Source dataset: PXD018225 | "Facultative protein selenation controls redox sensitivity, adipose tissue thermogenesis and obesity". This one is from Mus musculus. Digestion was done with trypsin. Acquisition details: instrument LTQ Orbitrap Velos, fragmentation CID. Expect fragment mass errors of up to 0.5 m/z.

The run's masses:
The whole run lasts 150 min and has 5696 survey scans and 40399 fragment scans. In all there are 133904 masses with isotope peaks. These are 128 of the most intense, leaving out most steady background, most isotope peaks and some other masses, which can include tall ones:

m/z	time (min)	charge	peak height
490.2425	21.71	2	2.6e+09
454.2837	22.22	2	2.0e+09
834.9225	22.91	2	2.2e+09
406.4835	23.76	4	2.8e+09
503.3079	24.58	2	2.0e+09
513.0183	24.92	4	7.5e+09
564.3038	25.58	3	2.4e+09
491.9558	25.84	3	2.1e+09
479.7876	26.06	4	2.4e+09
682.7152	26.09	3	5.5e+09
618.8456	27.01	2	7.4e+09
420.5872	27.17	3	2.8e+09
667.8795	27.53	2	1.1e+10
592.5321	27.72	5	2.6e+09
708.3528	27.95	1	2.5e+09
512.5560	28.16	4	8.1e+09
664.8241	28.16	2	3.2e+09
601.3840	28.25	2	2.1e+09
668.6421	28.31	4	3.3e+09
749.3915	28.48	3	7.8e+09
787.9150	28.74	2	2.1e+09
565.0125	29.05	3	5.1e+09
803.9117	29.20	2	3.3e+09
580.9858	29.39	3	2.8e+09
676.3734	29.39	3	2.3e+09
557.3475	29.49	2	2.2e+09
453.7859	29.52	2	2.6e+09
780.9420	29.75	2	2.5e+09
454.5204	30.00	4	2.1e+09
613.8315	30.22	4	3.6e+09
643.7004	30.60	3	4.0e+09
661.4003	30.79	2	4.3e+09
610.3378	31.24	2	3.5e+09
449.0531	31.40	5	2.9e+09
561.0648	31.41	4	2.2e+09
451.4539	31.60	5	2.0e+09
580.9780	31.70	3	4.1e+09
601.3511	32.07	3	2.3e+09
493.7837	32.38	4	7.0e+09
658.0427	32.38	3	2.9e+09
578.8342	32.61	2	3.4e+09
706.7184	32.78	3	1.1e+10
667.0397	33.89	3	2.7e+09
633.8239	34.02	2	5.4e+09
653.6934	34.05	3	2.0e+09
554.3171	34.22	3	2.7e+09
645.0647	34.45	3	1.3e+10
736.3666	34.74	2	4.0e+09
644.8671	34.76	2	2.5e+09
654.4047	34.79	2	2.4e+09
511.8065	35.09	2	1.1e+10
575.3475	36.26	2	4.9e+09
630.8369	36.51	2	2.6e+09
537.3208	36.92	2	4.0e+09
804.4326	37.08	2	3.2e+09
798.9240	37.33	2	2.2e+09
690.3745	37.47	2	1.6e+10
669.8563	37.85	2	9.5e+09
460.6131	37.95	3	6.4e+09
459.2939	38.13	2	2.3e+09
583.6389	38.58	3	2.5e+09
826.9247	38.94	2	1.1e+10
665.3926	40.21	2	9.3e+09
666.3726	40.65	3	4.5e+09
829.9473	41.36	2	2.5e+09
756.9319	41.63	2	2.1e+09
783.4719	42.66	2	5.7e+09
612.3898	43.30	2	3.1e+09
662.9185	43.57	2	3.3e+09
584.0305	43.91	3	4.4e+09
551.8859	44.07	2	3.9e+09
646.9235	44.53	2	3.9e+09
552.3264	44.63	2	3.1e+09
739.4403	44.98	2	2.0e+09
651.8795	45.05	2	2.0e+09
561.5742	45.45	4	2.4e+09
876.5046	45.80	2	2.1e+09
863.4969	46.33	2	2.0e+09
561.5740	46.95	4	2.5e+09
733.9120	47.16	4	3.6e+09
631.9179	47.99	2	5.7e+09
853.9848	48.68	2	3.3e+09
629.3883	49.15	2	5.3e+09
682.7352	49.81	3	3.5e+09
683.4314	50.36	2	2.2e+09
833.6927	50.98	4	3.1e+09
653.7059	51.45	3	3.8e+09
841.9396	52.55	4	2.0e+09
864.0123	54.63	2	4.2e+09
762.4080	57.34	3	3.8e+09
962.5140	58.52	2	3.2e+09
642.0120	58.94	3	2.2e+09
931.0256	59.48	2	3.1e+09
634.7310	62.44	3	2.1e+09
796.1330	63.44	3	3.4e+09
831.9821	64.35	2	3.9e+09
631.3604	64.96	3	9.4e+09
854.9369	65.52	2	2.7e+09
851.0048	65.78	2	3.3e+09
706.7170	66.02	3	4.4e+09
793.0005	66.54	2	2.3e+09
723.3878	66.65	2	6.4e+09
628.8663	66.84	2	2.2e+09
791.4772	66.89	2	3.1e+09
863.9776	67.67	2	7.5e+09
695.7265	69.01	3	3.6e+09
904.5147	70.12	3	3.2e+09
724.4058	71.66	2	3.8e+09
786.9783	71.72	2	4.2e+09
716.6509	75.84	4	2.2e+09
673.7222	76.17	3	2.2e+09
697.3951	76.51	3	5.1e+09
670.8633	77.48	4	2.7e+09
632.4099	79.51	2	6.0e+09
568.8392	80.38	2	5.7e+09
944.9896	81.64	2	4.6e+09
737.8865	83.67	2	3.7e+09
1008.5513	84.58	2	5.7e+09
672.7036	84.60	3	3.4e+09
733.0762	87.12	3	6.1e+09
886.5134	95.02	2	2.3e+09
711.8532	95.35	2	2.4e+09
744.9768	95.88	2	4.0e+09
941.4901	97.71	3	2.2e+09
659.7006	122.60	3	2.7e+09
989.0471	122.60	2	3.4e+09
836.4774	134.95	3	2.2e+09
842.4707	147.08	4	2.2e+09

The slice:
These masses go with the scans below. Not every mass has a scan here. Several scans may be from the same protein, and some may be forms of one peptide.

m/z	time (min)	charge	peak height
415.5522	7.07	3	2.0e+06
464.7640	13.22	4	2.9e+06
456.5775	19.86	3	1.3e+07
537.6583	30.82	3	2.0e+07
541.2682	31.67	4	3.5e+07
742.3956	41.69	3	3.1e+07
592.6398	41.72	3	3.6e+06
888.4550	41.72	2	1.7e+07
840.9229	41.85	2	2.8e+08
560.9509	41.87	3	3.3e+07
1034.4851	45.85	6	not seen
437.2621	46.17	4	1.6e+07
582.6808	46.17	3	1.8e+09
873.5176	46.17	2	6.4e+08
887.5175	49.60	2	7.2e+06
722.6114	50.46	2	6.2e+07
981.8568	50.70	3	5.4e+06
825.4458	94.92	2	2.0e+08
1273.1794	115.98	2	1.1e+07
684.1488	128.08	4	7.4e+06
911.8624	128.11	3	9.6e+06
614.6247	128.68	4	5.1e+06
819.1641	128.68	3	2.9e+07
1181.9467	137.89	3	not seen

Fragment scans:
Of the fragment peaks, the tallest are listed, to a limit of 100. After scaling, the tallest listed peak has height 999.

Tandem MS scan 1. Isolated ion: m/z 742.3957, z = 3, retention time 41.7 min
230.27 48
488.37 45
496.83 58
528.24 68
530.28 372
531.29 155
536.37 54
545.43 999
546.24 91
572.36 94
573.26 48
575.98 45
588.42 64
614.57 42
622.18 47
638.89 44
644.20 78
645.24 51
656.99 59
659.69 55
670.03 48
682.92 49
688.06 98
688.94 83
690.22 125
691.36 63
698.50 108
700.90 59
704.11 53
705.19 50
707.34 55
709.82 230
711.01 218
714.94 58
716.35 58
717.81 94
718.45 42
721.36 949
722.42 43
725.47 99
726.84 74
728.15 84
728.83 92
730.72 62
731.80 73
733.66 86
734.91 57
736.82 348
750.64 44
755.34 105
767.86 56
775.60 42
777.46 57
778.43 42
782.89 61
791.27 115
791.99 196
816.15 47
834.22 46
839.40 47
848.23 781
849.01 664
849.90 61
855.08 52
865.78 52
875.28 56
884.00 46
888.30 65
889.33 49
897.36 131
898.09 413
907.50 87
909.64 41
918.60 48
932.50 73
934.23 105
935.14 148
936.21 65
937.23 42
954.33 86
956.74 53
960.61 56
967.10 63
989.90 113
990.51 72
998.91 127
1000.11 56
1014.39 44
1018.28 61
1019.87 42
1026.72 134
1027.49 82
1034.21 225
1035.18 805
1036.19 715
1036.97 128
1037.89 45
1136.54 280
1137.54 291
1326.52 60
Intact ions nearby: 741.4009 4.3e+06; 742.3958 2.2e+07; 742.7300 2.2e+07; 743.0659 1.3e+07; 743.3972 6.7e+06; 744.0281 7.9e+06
Ion assignments: 1136.54 y9; 670.03 y11 2+; 530.28 b3; 545.43 b6 2+; 709.82 b8 2+; 791.27 b9 2+; 954.33 b12 2+; 848.23 b10 2+ or y12 2+
Assignment: [TMT6plex]-QGDK[TMT6plex]SDC[Nethylmaleimide]TYIVLSGR - confident

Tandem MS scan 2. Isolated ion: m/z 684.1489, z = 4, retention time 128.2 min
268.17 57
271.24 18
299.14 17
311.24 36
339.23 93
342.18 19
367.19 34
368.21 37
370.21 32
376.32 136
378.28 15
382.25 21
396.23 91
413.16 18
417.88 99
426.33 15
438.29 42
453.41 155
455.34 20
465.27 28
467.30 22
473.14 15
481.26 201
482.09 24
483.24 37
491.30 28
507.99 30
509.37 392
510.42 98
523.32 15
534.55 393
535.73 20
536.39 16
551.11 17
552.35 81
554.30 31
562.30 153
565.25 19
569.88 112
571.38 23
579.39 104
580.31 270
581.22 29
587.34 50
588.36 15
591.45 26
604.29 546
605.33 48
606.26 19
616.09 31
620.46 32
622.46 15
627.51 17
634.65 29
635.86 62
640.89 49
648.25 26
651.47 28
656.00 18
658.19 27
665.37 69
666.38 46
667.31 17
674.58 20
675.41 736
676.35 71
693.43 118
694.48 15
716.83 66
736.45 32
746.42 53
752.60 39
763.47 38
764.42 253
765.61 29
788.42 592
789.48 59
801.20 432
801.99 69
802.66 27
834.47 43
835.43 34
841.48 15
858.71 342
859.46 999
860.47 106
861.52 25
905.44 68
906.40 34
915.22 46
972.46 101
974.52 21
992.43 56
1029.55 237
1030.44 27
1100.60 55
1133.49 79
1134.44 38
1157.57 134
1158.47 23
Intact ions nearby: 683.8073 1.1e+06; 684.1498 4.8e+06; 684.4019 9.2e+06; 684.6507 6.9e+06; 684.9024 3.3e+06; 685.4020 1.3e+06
Ion assignments: 376.32 y1; 587.34 y3; 752.60 y9 2+; 801.20 y10 2+; 534.55 y10 3+; 858.71 y11 2+; 915.22 y12 2+; 763.47 b5; 834.47 b6; 417.88 b6 2+; 905.44 b7; 453.41 b7 2+; 1133.49 b9; 588.36 y3 M+1; 906.40 b7 M+1; 1134.44 b9 M+1
Assignment: [TMT6plex]-LSDFAAALDPPLFMAK[TMT6plex]PNK[TMT6plex] - confident

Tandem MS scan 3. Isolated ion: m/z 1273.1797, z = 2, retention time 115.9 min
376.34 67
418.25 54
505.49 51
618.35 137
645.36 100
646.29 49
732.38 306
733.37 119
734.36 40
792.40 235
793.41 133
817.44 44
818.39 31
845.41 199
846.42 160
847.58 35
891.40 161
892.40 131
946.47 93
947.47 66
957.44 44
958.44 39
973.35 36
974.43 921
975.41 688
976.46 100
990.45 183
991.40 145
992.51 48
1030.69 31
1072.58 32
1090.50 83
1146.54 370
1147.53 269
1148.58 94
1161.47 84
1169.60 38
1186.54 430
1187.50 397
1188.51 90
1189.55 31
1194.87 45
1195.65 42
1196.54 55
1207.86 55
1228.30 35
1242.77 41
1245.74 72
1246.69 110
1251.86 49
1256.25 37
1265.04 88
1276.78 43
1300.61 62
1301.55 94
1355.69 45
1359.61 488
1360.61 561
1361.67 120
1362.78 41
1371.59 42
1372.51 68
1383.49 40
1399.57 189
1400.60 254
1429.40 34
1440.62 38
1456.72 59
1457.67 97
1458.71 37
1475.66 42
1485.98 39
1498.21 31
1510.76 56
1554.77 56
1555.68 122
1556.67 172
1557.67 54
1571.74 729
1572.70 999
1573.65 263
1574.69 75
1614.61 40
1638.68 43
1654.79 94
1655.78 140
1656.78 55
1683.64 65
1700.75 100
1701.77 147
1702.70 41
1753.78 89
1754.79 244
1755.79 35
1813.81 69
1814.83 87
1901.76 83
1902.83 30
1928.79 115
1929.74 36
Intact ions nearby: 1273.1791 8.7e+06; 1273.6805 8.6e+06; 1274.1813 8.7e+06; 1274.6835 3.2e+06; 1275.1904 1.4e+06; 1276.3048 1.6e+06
Ion assignments: 376.34 y1; 645.36 y4; 792.40 y5; 891.40 y6; 990.45 y7; 1146.54 y9; 1245.74 y10; 1359.61 y11; 1571.74 y13; 1700.75 y14; 1813.81 y15; 418.25 b2; 618.35 b4; 732.38 b5; 845.41 b6; 974.43 b7; 1186.54 b9; 1300.61 b10; 1399.57 b11; 1555.68 b13; 1654.79 b14; 1753.78 b15; 973.35 y7-NH3; 1072.58 y8-NH3; 1457.67 y12-NH3; 1554.77 y13-NH3; 957.44 b7-NH3; 1169.60 b9-NH3; 817.44 a6; 946.47 a7; 1371.59 a11; 1265.04 parent-NH3 2+; 646.29 y4 M+1; 733.37 b5 M+1; 793.41 y5 M+1; 975.41 b7 M+1; 991.40 y7 M+1; 1147.53 y9 M+1; 1187.50 b9 M+1; 1458.71 y12-NH3 M+1; 1814.83 y15 M+1
Assignment: [TMT6plex]-GMSLNLEPDNVGVVVFGN[Ammonia-loss]DK[TMT6plex] - likely

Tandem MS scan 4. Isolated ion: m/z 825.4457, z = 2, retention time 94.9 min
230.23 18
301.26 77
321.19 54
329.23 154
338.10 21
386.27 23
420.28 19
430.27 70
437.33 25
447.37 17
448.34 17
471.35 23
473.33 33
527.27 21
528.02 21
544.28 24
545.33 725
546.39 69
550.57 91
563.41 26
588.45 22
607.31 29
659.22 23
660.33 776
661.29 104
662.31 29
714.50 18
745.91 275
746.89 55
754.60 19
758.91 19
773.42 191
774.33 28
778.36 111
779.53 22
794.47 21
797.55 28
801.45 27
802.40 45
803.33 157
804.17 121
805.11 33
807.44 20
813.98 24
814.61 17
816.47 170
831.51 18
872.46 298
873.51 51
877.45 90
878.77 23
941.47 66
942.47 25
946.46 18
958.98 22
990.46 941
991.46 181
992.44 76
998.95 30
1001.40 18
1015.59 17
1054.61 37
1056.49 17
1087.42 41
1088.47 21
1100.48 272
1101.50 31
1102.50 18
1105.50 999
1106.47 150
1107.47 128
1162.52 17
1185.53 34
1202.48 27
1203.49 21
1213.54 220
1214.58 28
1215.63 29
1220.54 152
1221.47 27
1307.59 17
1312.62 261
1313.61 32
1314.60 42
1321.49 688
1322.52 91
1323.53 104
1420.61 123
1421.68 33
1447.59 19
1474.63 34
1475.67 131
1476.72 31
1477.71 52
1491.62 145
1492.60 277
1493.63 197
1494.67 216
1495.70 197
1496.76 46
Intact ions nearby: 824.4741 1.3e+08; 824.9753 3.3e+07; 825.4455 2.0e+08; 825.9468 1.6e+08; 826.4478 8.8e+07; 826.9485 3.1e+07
Ion assignments: 338.10 y2; 437.33 y3; 778.36 y5; 877.45 y6; 990.46 y7; 1105.50 y8; 1220.54 y9; 1321.49 y10; 329.23 b1; 430.27 b2; 545.33 b3; 660.33 b4; 773.42 b5; 872.46 b6; 1100.48 b7; 1213.54 b8; 1312.62 b9; 1475.67 b10; 1087.42 y8-H2O; 1202.48 y9-H2O; 527.27 b3-H2O; 301.26 a1; 1185.53 a8; 816.47 parent-H2O 2+; 546.39 b3 M+1; 774.33 b5 M+1; 779.53 y5 M+1; 873.51 b6 M+1; 991.46 y7 M+1; 1101.50 b7 M+1; 1106.47 y8 M+1; 1214.58 b8 M+1; 1221.47 y9 M+1; 1313.61 b9 M+1; 1322.52 y10 M+1; 1476.72 b10 M+1
Assignment: [TMT6plex]-VTDDLVC[Nethylmaleimide]LVYR - confident

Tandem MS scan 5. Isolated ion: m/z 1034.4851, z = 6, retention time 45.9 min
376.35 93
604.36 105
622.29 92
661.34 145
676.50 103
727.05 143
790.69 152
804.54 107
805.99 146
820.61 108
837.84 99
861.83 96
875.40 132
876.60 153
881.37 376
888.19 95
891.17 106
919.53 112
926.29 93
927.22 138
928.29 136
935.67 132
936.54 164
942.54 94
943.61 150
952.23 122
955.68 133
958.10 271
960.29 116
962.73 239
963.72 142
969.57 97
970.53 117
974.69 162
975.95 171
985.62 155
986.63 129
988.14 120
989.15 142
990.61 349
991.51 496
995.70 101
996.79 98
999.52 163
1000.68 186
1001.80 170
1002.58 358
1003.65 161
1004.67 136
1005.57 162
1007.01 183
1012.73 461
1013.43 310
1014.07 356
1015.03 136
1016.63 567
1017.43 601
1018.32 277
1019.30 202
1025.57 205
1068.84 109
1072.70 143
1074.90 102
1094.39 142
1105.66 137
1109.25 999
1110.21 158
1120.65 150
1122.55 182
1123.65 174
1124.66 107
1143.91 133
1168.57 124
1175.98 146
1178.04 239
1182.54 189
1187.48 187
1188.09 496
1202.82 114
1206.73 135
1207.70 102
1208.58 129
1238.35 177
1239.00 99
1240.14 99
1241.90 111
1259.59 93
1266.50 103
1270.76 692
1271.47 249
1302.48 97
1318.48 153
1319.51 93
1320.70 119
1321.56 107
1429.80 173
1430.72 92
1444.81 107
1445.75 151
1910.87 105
Ion assignments: no assignments
Assignment: no reliable match

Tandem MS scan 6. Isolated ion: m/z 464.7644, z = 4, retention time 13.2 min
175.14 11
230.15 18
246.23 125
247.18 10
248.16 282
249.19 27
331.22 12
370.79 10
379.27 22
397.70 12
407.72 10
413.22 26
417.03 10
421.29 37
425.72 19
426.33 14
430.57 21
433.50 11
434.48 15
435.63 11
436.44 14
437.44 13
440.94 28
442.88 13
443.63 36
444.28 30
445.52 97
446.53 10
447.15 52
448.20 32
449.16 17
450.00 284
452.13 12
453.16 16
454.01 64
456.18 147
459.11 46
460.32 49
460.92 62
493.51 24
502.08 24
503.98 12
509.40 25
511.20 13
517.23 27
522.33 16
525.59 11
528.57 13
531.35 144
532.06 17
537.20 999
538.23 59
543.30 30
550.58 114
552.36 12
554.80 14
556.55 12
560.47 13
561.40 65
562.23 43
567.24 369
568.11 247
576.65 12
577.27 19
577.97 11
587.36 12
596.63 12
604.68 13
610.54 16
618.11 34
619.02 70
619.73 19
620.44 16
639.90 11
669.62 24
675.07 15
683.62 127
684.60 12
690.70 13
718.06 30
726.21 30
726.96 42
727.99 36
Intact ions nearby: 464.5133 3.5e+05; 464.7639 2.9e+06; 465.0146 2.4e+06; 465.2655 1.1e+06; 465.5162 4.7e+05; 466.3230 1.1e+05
Ion assignments: no assignments
Assignment: not identified

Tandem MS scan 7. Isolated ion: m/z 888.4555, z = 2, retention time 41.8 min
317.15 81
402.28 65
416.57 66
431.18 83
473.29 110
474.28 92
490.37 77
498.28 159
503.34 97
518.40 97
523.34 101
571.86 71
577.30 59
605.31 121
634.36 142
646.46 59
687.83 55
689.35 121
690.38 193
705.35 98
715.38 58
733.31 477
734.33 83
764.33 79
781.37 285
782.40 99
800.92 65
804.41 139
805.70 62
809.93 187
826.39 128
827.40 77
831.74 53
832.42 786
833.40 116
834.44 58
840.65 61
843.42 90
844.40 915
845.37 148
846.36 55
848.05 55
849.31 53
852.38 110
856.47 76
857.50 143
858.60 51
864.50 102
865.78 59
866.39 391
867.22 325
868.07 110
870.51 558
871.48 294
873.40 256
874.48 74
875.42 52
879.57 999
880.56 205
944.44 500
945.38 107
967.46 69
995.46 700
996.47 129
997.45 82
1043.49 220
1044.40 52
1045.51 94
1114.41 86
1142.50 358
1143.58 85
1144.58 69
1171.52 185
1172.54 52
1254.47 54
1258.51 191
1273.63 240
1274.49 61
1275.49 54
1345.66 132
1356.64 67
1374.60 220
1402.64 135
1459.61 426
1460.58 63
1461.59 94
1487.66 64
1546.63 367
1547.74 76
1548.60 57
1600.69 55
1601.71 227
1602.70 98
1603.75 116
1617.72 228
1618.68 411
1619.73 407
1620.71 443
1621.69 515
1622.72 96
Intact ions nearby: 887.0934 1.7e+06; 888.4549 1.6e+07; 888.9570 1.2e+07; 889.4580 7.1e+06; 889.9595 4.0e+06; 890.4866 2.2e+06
Ion assignments: 402.28 y3; 503.34 y4; 634.36 y5; 781.37 y6; 944.44 y7; 1043.49 y8; 1171.52 y9; 1258.51 y10; 1345.66 y11; 1402.64 y12; 1459.61 y13; 317.15 b1; 431.18 b3; 605.31 b5; 733.31 b6; 832.42 b7; 995.46 b8; 1142.50 b9; 1273.63 b10; 1374.60 b11; 1487.66 b12; 1601.71 b13; 764.33 y6-NH3; 715.38 b6-H2O; 1356.64 b11-H2O; 490.37 a4; 577.30 a5; 705.35 a6; 804.41 a7; 967.46 a8; 879.57 parent-H2O 2+; 734.33 b6 M+1; 782.40 y6 M+1; 833.40 b7 M+1; 945.38 y7 M+1; 996.47 b8 M+1; 1044.40 y8 M+1; 1143.58 b9 M+1; 1172.54 y9 M+1; 1274.49 b10 M+1; 1460.58 y13 M+1; 1602.70 b13 M+1
Assignment: [TMT6plex]-SGGSSQVYFMTLNR - confident

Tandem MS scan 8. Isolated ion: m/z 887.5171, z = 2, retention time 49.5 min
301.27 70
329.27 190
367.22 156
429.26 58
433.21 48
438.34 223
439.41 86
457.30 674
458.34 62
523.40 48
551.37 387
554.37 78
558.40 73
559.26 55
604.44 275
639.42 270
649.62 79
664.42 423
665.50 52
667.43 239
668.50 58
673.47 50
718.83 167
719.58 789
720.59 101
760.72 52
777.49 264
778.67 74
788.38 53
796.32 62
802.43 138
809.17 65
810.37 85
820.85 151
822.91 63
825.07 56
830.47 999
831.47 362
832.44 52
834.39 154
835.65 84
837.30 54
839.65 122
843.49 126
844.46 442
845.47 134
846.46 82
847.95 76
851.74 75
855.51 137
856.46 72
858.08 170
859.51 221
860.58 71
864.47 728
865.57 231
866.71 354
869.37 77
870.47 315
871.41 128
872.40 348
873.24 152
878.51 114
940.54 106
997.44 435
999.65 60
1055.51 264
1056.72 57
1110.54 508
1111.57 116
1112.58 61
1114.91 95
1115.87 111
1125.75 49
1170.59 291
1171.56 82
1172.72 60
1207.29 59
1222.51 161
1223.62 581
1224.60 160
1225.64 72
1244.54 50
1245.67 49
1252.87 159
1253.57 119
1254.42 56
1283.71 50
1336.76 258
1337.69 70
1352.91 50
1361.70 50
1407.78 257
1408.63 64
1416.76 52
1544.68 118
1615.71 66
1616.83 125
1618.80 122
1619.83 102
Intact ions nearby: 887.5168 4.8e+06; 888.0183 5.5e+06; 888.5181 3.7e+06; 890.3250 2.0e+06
Ion assignments: 604.44 y3; 719.58 y4; 834.39 y5; 997.44 y6; 1110.54 y7; 1223.62 y8; 1336.76 y9; 1407.78 y10; 367.22 b1; 438.34 b2; 551.37 b3; 664.42 b4; 777.49 b5; 940.54 b6; 1055.51 b7; 1170.59 b8; 1283.71 b9; 523.40 a3; 878.51 parent-H2O 2+; 439.41 b2 M+1; 665.50 b4 M+1; 720.59 y4 M+1; 778.67 b5 M+1; 1111.57 y7 M+1; 1171.56 b8 M+1; 1224.60 y8 M+1; 1337.69 y9 M+1; 1408.63 y10 M+1
Assignment: [TMT6plex]-HALIIYDDLS[Formyl]K[TMT6plex] - probable

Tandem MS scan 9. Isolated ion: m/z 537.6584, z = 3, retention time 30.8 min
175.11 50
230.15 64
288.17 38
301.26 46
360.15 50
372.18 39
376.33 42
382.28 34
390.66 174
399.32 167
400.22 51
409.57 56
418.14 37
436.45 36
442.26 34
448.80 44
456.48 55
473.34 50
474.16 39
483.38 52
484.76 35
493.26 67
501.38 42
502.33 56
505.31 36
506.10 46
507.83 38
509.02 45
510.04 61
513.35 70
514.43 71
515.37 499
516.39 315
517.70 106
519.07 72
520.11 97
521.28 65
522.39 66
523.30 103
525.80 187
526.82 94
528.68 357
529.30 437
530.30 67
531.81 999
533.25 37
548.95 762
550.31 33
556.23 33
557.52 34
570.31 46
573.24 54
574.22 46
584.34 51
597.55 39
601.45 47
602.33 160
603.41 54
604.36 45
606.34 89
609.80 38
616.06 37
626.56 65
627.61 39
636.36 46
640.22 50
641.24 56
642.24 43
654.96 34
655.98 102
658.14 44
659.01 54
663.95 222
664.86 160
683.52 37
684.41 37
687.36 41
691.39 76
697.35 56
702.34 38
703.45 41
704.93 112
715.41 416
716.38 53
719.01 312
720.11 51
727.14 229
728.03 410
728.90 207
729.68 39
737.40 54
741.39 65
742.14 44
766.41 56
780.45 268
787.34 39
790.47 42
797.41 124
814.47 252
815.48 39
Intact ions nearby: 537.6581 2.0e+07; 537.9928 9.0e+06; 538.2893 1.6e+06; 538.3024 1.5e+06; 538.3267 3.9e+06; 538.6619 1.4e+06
Ion assignments: 175.11 y1; 360.15 y3; 797.41 y7; 399.32 y7 2+; 548.95 y10 2+; 606.34 y11 2+; 655.98 y12 2+; 301.26 b1; 515.37 b3; 602.33 b4; 715.41 b5; 814.47 b6; 719.01 b12 2+; 780.45 y7-NH3; 531.81 parent-H2O 3+; 603.41 b4 M+1; 716.38 b5 M+1; 815.48 b6 M+1
Assignment: [TMT6plex]-AVDSLVPIGR[Methyl]GQR - probable

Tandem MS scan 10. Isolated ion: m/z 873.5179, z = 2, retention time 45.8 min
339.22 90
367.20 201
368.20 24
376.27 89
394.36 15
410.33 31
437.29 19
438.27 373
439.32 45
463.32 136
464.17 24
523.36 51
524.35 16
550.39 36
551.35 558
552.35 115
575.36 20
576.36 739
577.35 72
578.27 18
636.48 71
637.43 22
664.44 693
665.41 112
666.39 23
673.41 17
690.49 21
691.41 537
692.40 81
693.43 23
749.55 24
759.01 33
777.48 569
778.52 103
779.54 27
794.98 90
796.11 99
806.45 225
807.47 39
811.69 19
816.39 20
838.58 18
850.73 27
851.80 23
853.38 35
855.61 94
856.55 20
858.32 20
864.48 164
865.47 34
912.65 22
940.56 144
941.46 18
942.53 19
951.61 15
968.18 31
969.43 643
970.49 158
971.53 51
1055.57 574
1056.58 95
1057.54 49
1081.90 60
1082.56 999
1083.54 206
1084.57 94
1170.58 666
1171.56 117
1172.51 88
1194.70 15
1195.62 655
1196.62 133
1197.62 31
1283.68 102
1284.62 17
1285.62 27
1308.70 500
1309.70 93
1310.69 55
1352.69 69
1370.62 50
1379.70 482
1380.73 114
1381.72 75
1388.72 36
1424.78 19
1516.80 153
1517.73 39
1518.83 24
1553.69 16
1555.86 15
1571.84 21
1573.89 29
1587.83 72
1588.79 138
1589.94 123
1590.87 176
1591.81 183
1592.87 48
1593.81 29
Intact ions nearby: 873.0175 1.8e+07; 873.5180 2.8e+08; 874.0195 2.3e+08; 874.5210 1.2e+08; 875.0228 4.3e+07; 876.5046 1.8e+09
Against scan 8, the neutral mass is about 28.00 Da lighter. Recurring here: scan 8's b2, b3, b4, b5, b6, b7, b8 and b9. Shifted by that mass: that scan's y3 to 576.36, y4 to 691.41, y5 to 806.45, y6 to 969.43, y7 to 1082.56.
Ion assignments: 376.27 y1; 463.32 y2; 576.36 y3; 691.41 y4; 806.45 y5; 969.43 y6; 1082.56 y7; 1195.62 y8; 1308.70 y9; 1379.70 y10; 690.49 y10 2+; 367.20 b1; 438.27 b2; 551.35 b3; 664.44 b4; 777.48 b5; 940.56 b6; 1055.57 b7; 1170.58 b8; 1283.68 b9; 1370.62 b10; 673.41 y4-H2O; 1352.69 b10-H2O; 339.22 a1; 410.33 a2; 523.36 a3; 636.48 a4; 749.55 a5; 912.65 a6; 864.48 parent-H2O 2+; 368.20 b1 M+1; 439.32 b2 M+1; 464.17 y2 M+1; 552.35 b3 M+1; 577.35 y3 M+1; 665.41 b4 M+1; 692.40 y4 M+1; 778.52 b5 M+1; 807.47 y5 M+1; 941.46 b6 M+1; 970.49 y6 M+1; 1056.58 b7 M+1; 1083.54 y7 M+1; 1171.56 b8 M+1; 1196.62 y8 M+1; 1284.62 b9 M+1; 1309.70 y9 M+1; 1380.73 y10 M+1
Assignment: [TMT6plex]-HALIIYDDLSK[TMT6plex] - confident

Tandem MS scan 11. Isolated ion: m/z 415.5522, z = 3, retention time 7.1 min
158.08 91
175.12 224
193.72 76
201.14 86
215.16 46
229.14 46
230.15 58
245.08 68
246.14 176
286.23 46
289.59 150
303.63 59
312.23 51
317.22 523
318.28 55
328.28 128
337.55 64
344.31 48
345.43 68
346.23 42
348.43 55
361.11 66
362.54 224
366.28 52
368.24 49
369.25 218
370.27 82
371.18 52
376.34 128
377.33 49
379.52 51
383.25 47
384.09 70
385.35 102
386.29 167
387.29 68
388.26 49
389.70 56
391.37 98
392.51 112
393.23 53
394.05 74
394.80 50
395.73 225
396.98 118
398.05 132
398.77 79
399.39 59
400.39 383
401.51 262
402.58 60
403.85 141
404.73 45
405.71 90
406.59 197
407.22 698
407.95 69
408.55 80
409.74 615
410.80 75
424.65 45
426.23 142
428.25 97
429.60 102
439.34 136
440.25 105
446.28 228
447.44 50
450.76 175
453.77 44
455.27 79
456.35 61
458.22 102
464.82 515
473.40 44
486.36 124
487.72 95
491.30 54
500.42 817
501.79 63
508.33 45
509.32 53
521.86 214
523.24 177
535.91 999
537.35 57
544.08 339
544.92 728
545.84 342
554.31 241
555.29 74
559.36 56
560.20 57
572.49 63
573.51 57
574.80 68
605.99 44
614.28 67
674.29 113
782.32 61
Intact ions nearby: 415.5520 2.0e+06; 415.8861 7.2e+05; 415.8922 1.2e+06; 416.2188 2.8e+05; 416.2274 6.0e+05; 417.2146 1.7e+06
Ion assignments: 175.12 y1; 246.14 y2; 317.22 y3; 446.28 y4; 674.29 y5; 386.29 b1; 400.39 b4 2+; 464.82 b5 2+; 500.42 b6 2+; 535.91 b7 2+; 158.08 y1-NH3; 428.25 y4-H2O; 439.34 b2-H2O; 554.31 b3-NH3; 391.37 b4-H2O 2+; 409.74 parent-H2O 3+; 447.44 y4 M+1; 555.29 b3-NH3 M+1
Assignment: [TMT6plex]-RANC[Nethylmaleimide]EAAR - confident

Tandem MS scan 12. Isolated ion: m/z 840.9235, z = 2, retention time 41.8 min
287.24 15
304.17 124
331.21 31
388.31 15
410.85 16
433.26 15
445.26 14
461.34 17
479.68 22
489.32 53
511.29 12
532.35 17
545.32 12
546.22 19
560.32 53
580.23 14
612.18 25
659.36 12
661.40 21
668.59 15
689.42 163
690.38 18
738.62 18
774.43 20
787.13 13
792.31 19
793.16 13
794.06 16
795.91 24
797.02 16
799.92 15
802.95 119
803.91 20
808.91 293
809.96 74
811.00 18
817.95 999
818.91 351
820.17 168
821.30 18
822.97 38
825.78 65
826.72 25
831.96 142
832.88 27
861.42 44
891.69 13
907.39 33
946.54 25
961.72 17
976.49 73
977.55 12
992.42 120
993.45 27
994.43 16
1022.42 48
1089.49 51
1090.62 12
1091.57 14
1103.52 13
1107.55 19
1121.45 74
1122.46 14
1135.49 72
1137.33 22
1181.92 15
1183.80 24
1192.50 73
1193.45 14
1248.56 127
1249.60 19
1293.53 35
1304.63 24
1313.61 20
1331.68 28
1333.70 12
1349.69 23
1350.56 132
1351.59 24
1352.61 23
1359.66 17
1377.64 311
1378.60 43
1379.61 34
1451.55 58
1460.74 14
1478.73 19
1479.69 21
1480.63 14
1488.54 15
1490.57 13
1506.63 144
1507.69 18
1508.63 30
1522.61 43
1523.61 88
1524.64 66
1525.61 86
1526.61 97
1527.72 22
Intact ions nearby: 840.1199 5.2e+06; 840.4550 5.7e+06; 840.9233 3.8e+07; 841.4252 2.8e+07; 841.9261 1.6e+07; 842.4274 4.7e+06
Ion assignments: 304.17 y2; 774.43 y6; 861.42 y7; 992.42 y8; 1121.45 y9; 1192.50 y10; 1293.53 y11; 1350.56 y12; 331.21 b1; 489.32 b3; 560.32 b4; 689.42 b5; 820.17 b6; 907.39 b7; 1022.42 b8; 1135.49 b9; 1248.56 b10; 1377.64 b11; 1506.63 b12; 661.40 a5; 1349.69 a11; 831.96 parent-H2O 2+; 690.38 b5 M+1; 821.30 b6 M+1; 993.45 y8 M+1; 1122.46 y9 M+1; 1193.45 y10 M+1; 1249.60 b10 M+1; 1351.59 y12 M+1; 1378.60 b11 M+1; 1507.69 b12 M+1
Assignment: [TMT6plex]-TGTAEMSS[Formyl]ILEER - probable

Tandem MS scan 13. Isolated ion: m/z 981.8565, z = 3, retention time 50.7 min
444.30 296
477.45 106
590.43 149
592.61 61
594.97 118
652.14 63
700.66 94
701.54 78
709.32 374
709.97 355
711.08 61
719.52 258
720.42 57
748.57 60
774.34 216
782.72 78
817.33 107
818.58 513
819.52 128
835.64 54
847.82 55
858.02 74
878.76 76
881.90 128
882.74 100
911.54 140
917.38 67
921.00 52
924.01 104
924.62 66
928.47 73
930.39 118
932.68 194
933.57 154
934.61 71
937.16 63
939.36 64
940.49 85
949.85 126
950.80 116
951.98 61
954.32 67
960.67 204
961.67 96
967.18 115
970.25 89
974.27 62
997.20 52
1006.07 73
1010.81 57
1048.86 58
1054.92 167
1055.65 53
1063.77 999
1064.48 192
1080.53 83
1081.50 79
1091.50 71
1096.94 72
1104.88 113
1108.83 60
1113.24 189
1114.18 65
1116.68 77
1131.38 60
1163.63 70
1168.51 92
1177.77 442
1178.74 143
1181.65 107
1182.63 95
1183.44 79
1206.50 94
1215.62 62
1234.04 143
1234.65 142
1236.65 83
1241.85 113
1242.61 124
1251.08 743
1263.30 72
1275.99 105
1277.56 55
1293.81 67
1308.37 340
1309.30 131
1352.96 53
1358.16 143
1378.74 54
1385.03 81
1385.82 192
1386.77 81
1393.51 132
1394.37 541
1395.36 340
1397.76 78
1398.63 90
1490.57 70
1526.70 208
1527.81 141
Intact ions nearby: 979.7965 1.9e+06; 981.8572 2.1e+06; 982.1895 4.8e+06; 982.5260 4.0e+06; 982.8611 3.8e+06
Ion assignments: 477.45 y2; 590.43 y3; 719.52 y4; 818.58 y5; 933.57 y6; 1080.53 y7; 1181.65 y8; 1397.76 y10; 1526.70 y11; 1251.08 y18 2+; 1308.37 y19 2+; 444.30 b2; 594.97 b7 2+; 709.32 b9 2+; 817.33 b11 2+; 881.90 b12 2+; 932.68 b13 2+; 1006.07 b14 2+; 1063.77 b15 2+; 1113.24 b16 2+; 1177.77 b17 2+; 1234.04 b18 2+; 1163.63 y8-H2O; 1241.85 y18-H2O 2+; 720.42 y4 M+1; 819.52 y5 M+1; 934.61 y6 M+1; 1182.63 y8 M+1; 1527.81 y11 M+1
Assignment: [TMT6plex]-VDASTQK[TMT6plex]NDESETFDVELTK[TMT6plex] - confident

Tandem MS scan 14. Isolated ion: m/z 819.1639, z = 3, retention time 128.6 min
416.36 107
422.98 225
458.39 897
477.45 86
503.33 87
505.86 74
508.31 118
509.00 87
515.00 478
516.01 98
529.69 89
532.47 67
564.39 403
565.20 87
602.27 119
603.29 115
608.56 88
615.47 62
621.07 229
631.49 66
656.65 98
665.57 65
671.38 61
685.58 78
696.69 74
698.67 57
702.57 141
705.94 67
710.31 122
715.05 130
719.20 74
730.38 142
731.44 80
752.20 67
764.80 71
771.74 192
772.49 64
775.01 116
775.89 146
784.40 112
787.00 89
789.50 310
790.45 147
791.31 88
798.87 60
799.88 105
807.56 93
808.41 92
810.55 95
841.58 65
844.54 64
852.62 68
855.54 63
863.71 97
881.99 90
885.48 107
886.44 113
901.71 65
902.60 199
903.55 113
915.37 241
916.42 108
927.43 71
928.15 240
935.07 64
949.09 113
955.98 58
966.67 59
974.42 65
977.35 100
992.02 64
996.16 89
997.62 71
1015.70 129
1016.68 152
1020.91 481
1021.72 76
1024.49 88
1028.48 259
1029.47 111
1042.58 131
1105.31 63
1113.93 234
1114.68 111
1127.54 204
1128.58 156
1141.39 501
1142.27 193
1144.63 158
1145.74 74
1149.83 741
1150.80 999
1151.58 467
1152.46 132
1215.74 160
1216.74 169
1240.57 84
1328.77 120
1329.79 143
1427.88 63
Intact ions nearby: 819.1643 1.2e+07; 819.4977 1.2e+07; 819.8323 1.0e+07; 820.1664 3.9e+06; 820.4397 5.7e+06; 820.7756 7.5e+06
Ion assignments: 631.49 y3; 789.50 y5; 902.60 y6; 1015.70 y7; 1144.63 y8; 1215.74 y9; 608.56 y9 2+; 1328.77 y10; 1427.88 y11; 863.71 y14 2+; 927.43 y15 2+; 977.35 y16 2+; 1020.91 y17 2+; 503.33 b3; 602.27 b4; 730.38 b5; 915.37 b7; 458.39 b7 2+; 1028.48 b8; 1127.54 b9; 564.39 b9 2+; 1240.57 b10; 621.07 b10 2+; 1141.39 b18 2+; 885.48 y6-NH3; 997.62 y7-H2O; 508.31 y7 2+ or y12-H2O 3+; 731.44 b5 M+1; 790.45 y5 M+1; 903.55 y6 M+1; 916.42 b7 M+1; 1029.47 b8 M+1; 1128.58 b9 M+1; 1145.74 y8 M+1
Assignment: [TMT6plex]-GESVQNALVLAELLSAVK[TMT6plex]R - confident

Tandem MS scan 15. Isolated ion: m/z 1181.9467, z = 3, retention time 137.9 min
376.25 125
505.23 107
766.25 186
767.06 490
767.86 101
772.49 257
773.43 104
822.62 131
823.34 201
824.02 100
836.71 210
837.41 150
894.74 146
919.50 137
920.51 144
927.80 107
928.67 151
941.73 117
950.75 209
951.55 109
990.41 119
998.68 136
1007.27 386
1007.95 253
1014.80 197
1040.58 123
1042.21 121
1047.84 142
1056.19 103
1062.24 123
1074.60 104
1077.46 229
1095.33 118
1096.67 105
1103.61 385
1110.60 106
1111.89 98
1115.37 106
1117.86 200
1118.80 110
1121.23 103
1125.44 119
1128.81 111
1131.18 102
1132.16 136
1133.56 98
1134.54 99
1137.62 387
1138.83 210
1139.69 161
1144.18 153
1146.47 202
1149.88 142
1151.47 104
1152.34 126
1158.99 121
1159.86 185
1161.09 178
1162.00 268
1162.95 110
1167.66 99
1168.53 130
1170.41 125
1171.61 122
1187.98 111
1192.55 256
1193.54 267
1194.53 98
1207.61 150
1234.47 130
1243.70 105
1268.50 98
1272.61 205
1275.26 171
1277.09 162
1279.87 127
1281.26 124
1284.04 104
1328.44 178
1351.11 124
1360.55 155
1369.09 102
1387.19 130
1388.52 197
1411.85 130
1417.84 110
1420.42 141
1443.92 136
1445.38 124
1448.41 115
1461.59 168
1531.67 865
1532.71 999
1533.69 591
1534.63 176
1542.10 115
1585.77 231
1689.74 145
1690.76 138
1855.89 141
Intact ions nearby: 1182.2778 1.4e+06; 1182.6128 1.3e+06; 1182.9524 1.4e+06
Ion assignments: 376.25 y1; 1531.67 y11; 927.80 y14 2+; 1042.21 y15 2+; 505.23 b3; 772.49 b6; 990.41 b8; 1077.46 b9; 1192.55 b10; 1360.55 b12; 1461.59 b13; 1689.74 b14; 1007.27 b17 2+; 1420.42 b24 2+; 919.50 y6 or b7; 773.43 b6 M+1; 1690.76 b14 M+1
Assignment: [TMT6plex]-SSTPAVFASDPATC[Nethylmaleimide]PIIPGC[Nethylmaleimide]ETTIEISK[TMT6plex] - probable

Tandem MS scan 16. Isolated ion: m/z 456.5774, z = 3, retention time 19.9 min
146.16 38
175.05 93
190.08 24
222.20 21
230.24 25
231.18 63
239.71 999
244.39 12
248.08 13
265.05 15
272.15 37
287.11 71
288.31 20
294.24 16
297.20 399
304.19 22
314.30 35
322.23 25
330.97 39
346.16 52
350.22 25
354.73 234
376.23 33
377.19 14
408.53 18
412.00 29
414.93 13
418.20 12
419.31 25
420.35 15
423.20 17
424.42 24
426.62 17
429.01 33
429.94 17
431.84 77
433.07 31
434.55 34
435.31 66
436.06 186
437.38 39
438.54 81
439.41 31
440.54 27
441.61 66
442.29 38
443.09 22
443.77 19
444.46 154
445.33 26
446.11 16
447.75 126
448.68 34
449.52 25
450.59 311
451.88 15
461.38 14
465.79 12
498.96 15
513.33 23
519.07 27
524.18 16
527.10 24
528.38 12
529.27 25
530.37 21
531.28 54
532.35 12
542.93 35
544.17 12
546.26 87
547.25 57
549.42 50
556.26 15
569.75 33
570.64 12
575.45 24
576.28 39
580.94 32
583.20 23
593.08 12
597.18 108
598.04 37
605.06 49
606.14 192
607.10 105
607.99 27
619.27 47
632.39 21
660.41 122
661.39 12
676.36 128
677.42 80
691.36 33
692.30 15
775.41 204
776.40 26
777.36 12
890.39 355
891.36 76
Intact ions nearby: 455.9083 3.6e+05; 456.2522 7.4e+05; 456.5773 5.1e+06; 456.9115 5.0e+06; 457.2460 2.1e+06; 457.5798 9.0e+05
Ion assignments: 175.05 y1; 239.71 y3 2+; 297.20 y4 2+; 354.73 y5 2+; 419.31 y6 2+; 444.46 b2; 531.28 b3; 660.41 b4; 775.41 b5; 890.39 b6; 597.18 b8 2+; 513.33 b3-H2O; 450.59 parent-H2O 3+; 445.33 b2 M+1; 532.35 b3 M+1; 661.39 b4 M+1; 776.40 b5 M+1; 891.36 b6 M+1
Assignment: [TMT6plex]-TLSEDDFRR - confident

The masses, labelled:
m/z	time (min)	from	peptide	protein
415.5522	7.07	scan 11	[TMT6plex]-RANC[Nethylmaleimide]EAAR	Hdlbp
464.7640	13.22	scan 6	unknown	-
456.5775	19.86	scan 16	[TMT6plex]-TLSEDDFRR	Scn7a
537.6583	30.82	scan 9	[TMT6plex]-AVDSLVPIGR[Methyl]GQR	Atp5f1a
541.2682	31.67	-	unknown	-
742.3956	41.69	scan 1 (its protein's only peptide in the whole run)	[TMT6plex]-QGDK[TMT6plex]SDC[Nethylmaleimide]TYIVLSGR	Pnpla7 (rests on one peptide)
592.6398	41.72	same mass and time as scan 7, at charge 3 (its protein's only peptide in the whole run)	[TMT6plex]-SGGSSQVYFMTLNR	Mink1 (rests on one peptide)
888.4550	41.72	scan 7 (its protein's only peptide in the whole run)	[TMT6plex]-SGGSSQVYFMTLNR	Mink1 (rests on one peptide)
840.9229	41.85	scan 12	[TMT6plex]-TGTAEMSS[Formyl]ILEER	Atp5f1a
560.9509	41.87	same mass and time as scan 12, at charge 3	[TMT6plex]-TGTAEMSS[Formyl]ILEER	Atp5f1a
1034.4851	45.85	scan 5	unknown	-
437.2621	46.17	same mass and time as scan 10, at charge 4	[TMT6plex]-HALIIYDDLSK[TMT6plex]	Atp5f1a
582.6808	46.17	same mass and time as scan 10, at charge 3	[TMT6plex]-HALIIYDDLSK[TMT6plex]	Atp5f1a
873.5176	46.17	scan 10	[TMT6plex]-HALIIYDDLSK[TMT6plex]	Atp5f1a
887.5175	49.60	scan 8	[TMT6plex]-HALIIYDDLS[Formyl]K[TMT6plex]	Atp5f1a
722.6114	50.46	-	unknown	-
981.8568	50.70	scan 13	[TMT6plex]-VDASTQK[TMT6plex]NDESETFDVELTK[TMT6plex]	Mpdz
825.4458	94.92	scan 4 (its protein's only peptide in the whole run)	[TMT6plex]-VTDDLVC[Nethylmaleimide]LVYR	Srp9 (rests on one peptide)
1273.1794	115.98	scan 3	[TMT6plex]-GMSLNLEPDNVGVVVFGN[Ammonia-loss]DK[TMT6plex] (uncertain)	Atp5f1a, if the peptide is right
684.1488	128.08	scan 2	[TMT6plex]-LSDFAAALDPPLFMAK[TMT6plex]PNK[TMT6plex]	Scn7a
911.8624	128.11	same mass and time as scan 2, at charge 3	[TMT6plex]-LSDFAAALDPPLFMAK[TMT6plex]PNK[TMT6plex]	Scn7a
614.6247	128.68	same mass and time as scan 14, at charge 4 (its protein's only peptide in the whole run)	[TMT6plex]-GESVQNALVLAELLSAVK[TMT6plex]R	Tmem87a (rests on one peptide)
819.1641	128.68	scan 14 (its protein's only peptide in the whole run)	[TMT6plex]-GESVQNALVLAELLSAVK[TMT6plex]R	Tmem87a (rests on one peptide)
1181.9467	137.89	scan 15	[TMT6plex]-SSTPAVFASDPATC[Nethylmaleimide]PIIPGC[Nethylmaleimide]ETTIEISK[TMT6plex]	Mpdz

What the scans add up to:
- Scans 2 and 16: 2 peptides of Sodium channel protein type 7 subunit alpha (Scn7a, B1AYL1). These scans cover residues 1509-1517 and 1538-1556 of its 1681 residues.
- Scans 8, 9, 10 and 12: 3 peptides of ATP synthase F(1) complex subunit alpha, mitochondrial (Atp5f1a, Q03265). These scans cover residues 46-58, 195-207 and 306-316 of its 553 residues. Scan 3 may belong here too.
- Scans 13 and 15: 2 peptides of Multiple PDZ domain protein (Mpdz, Q8VBX6). These scans cover residues 364-383 and 1592-1619 of its 2055 residues.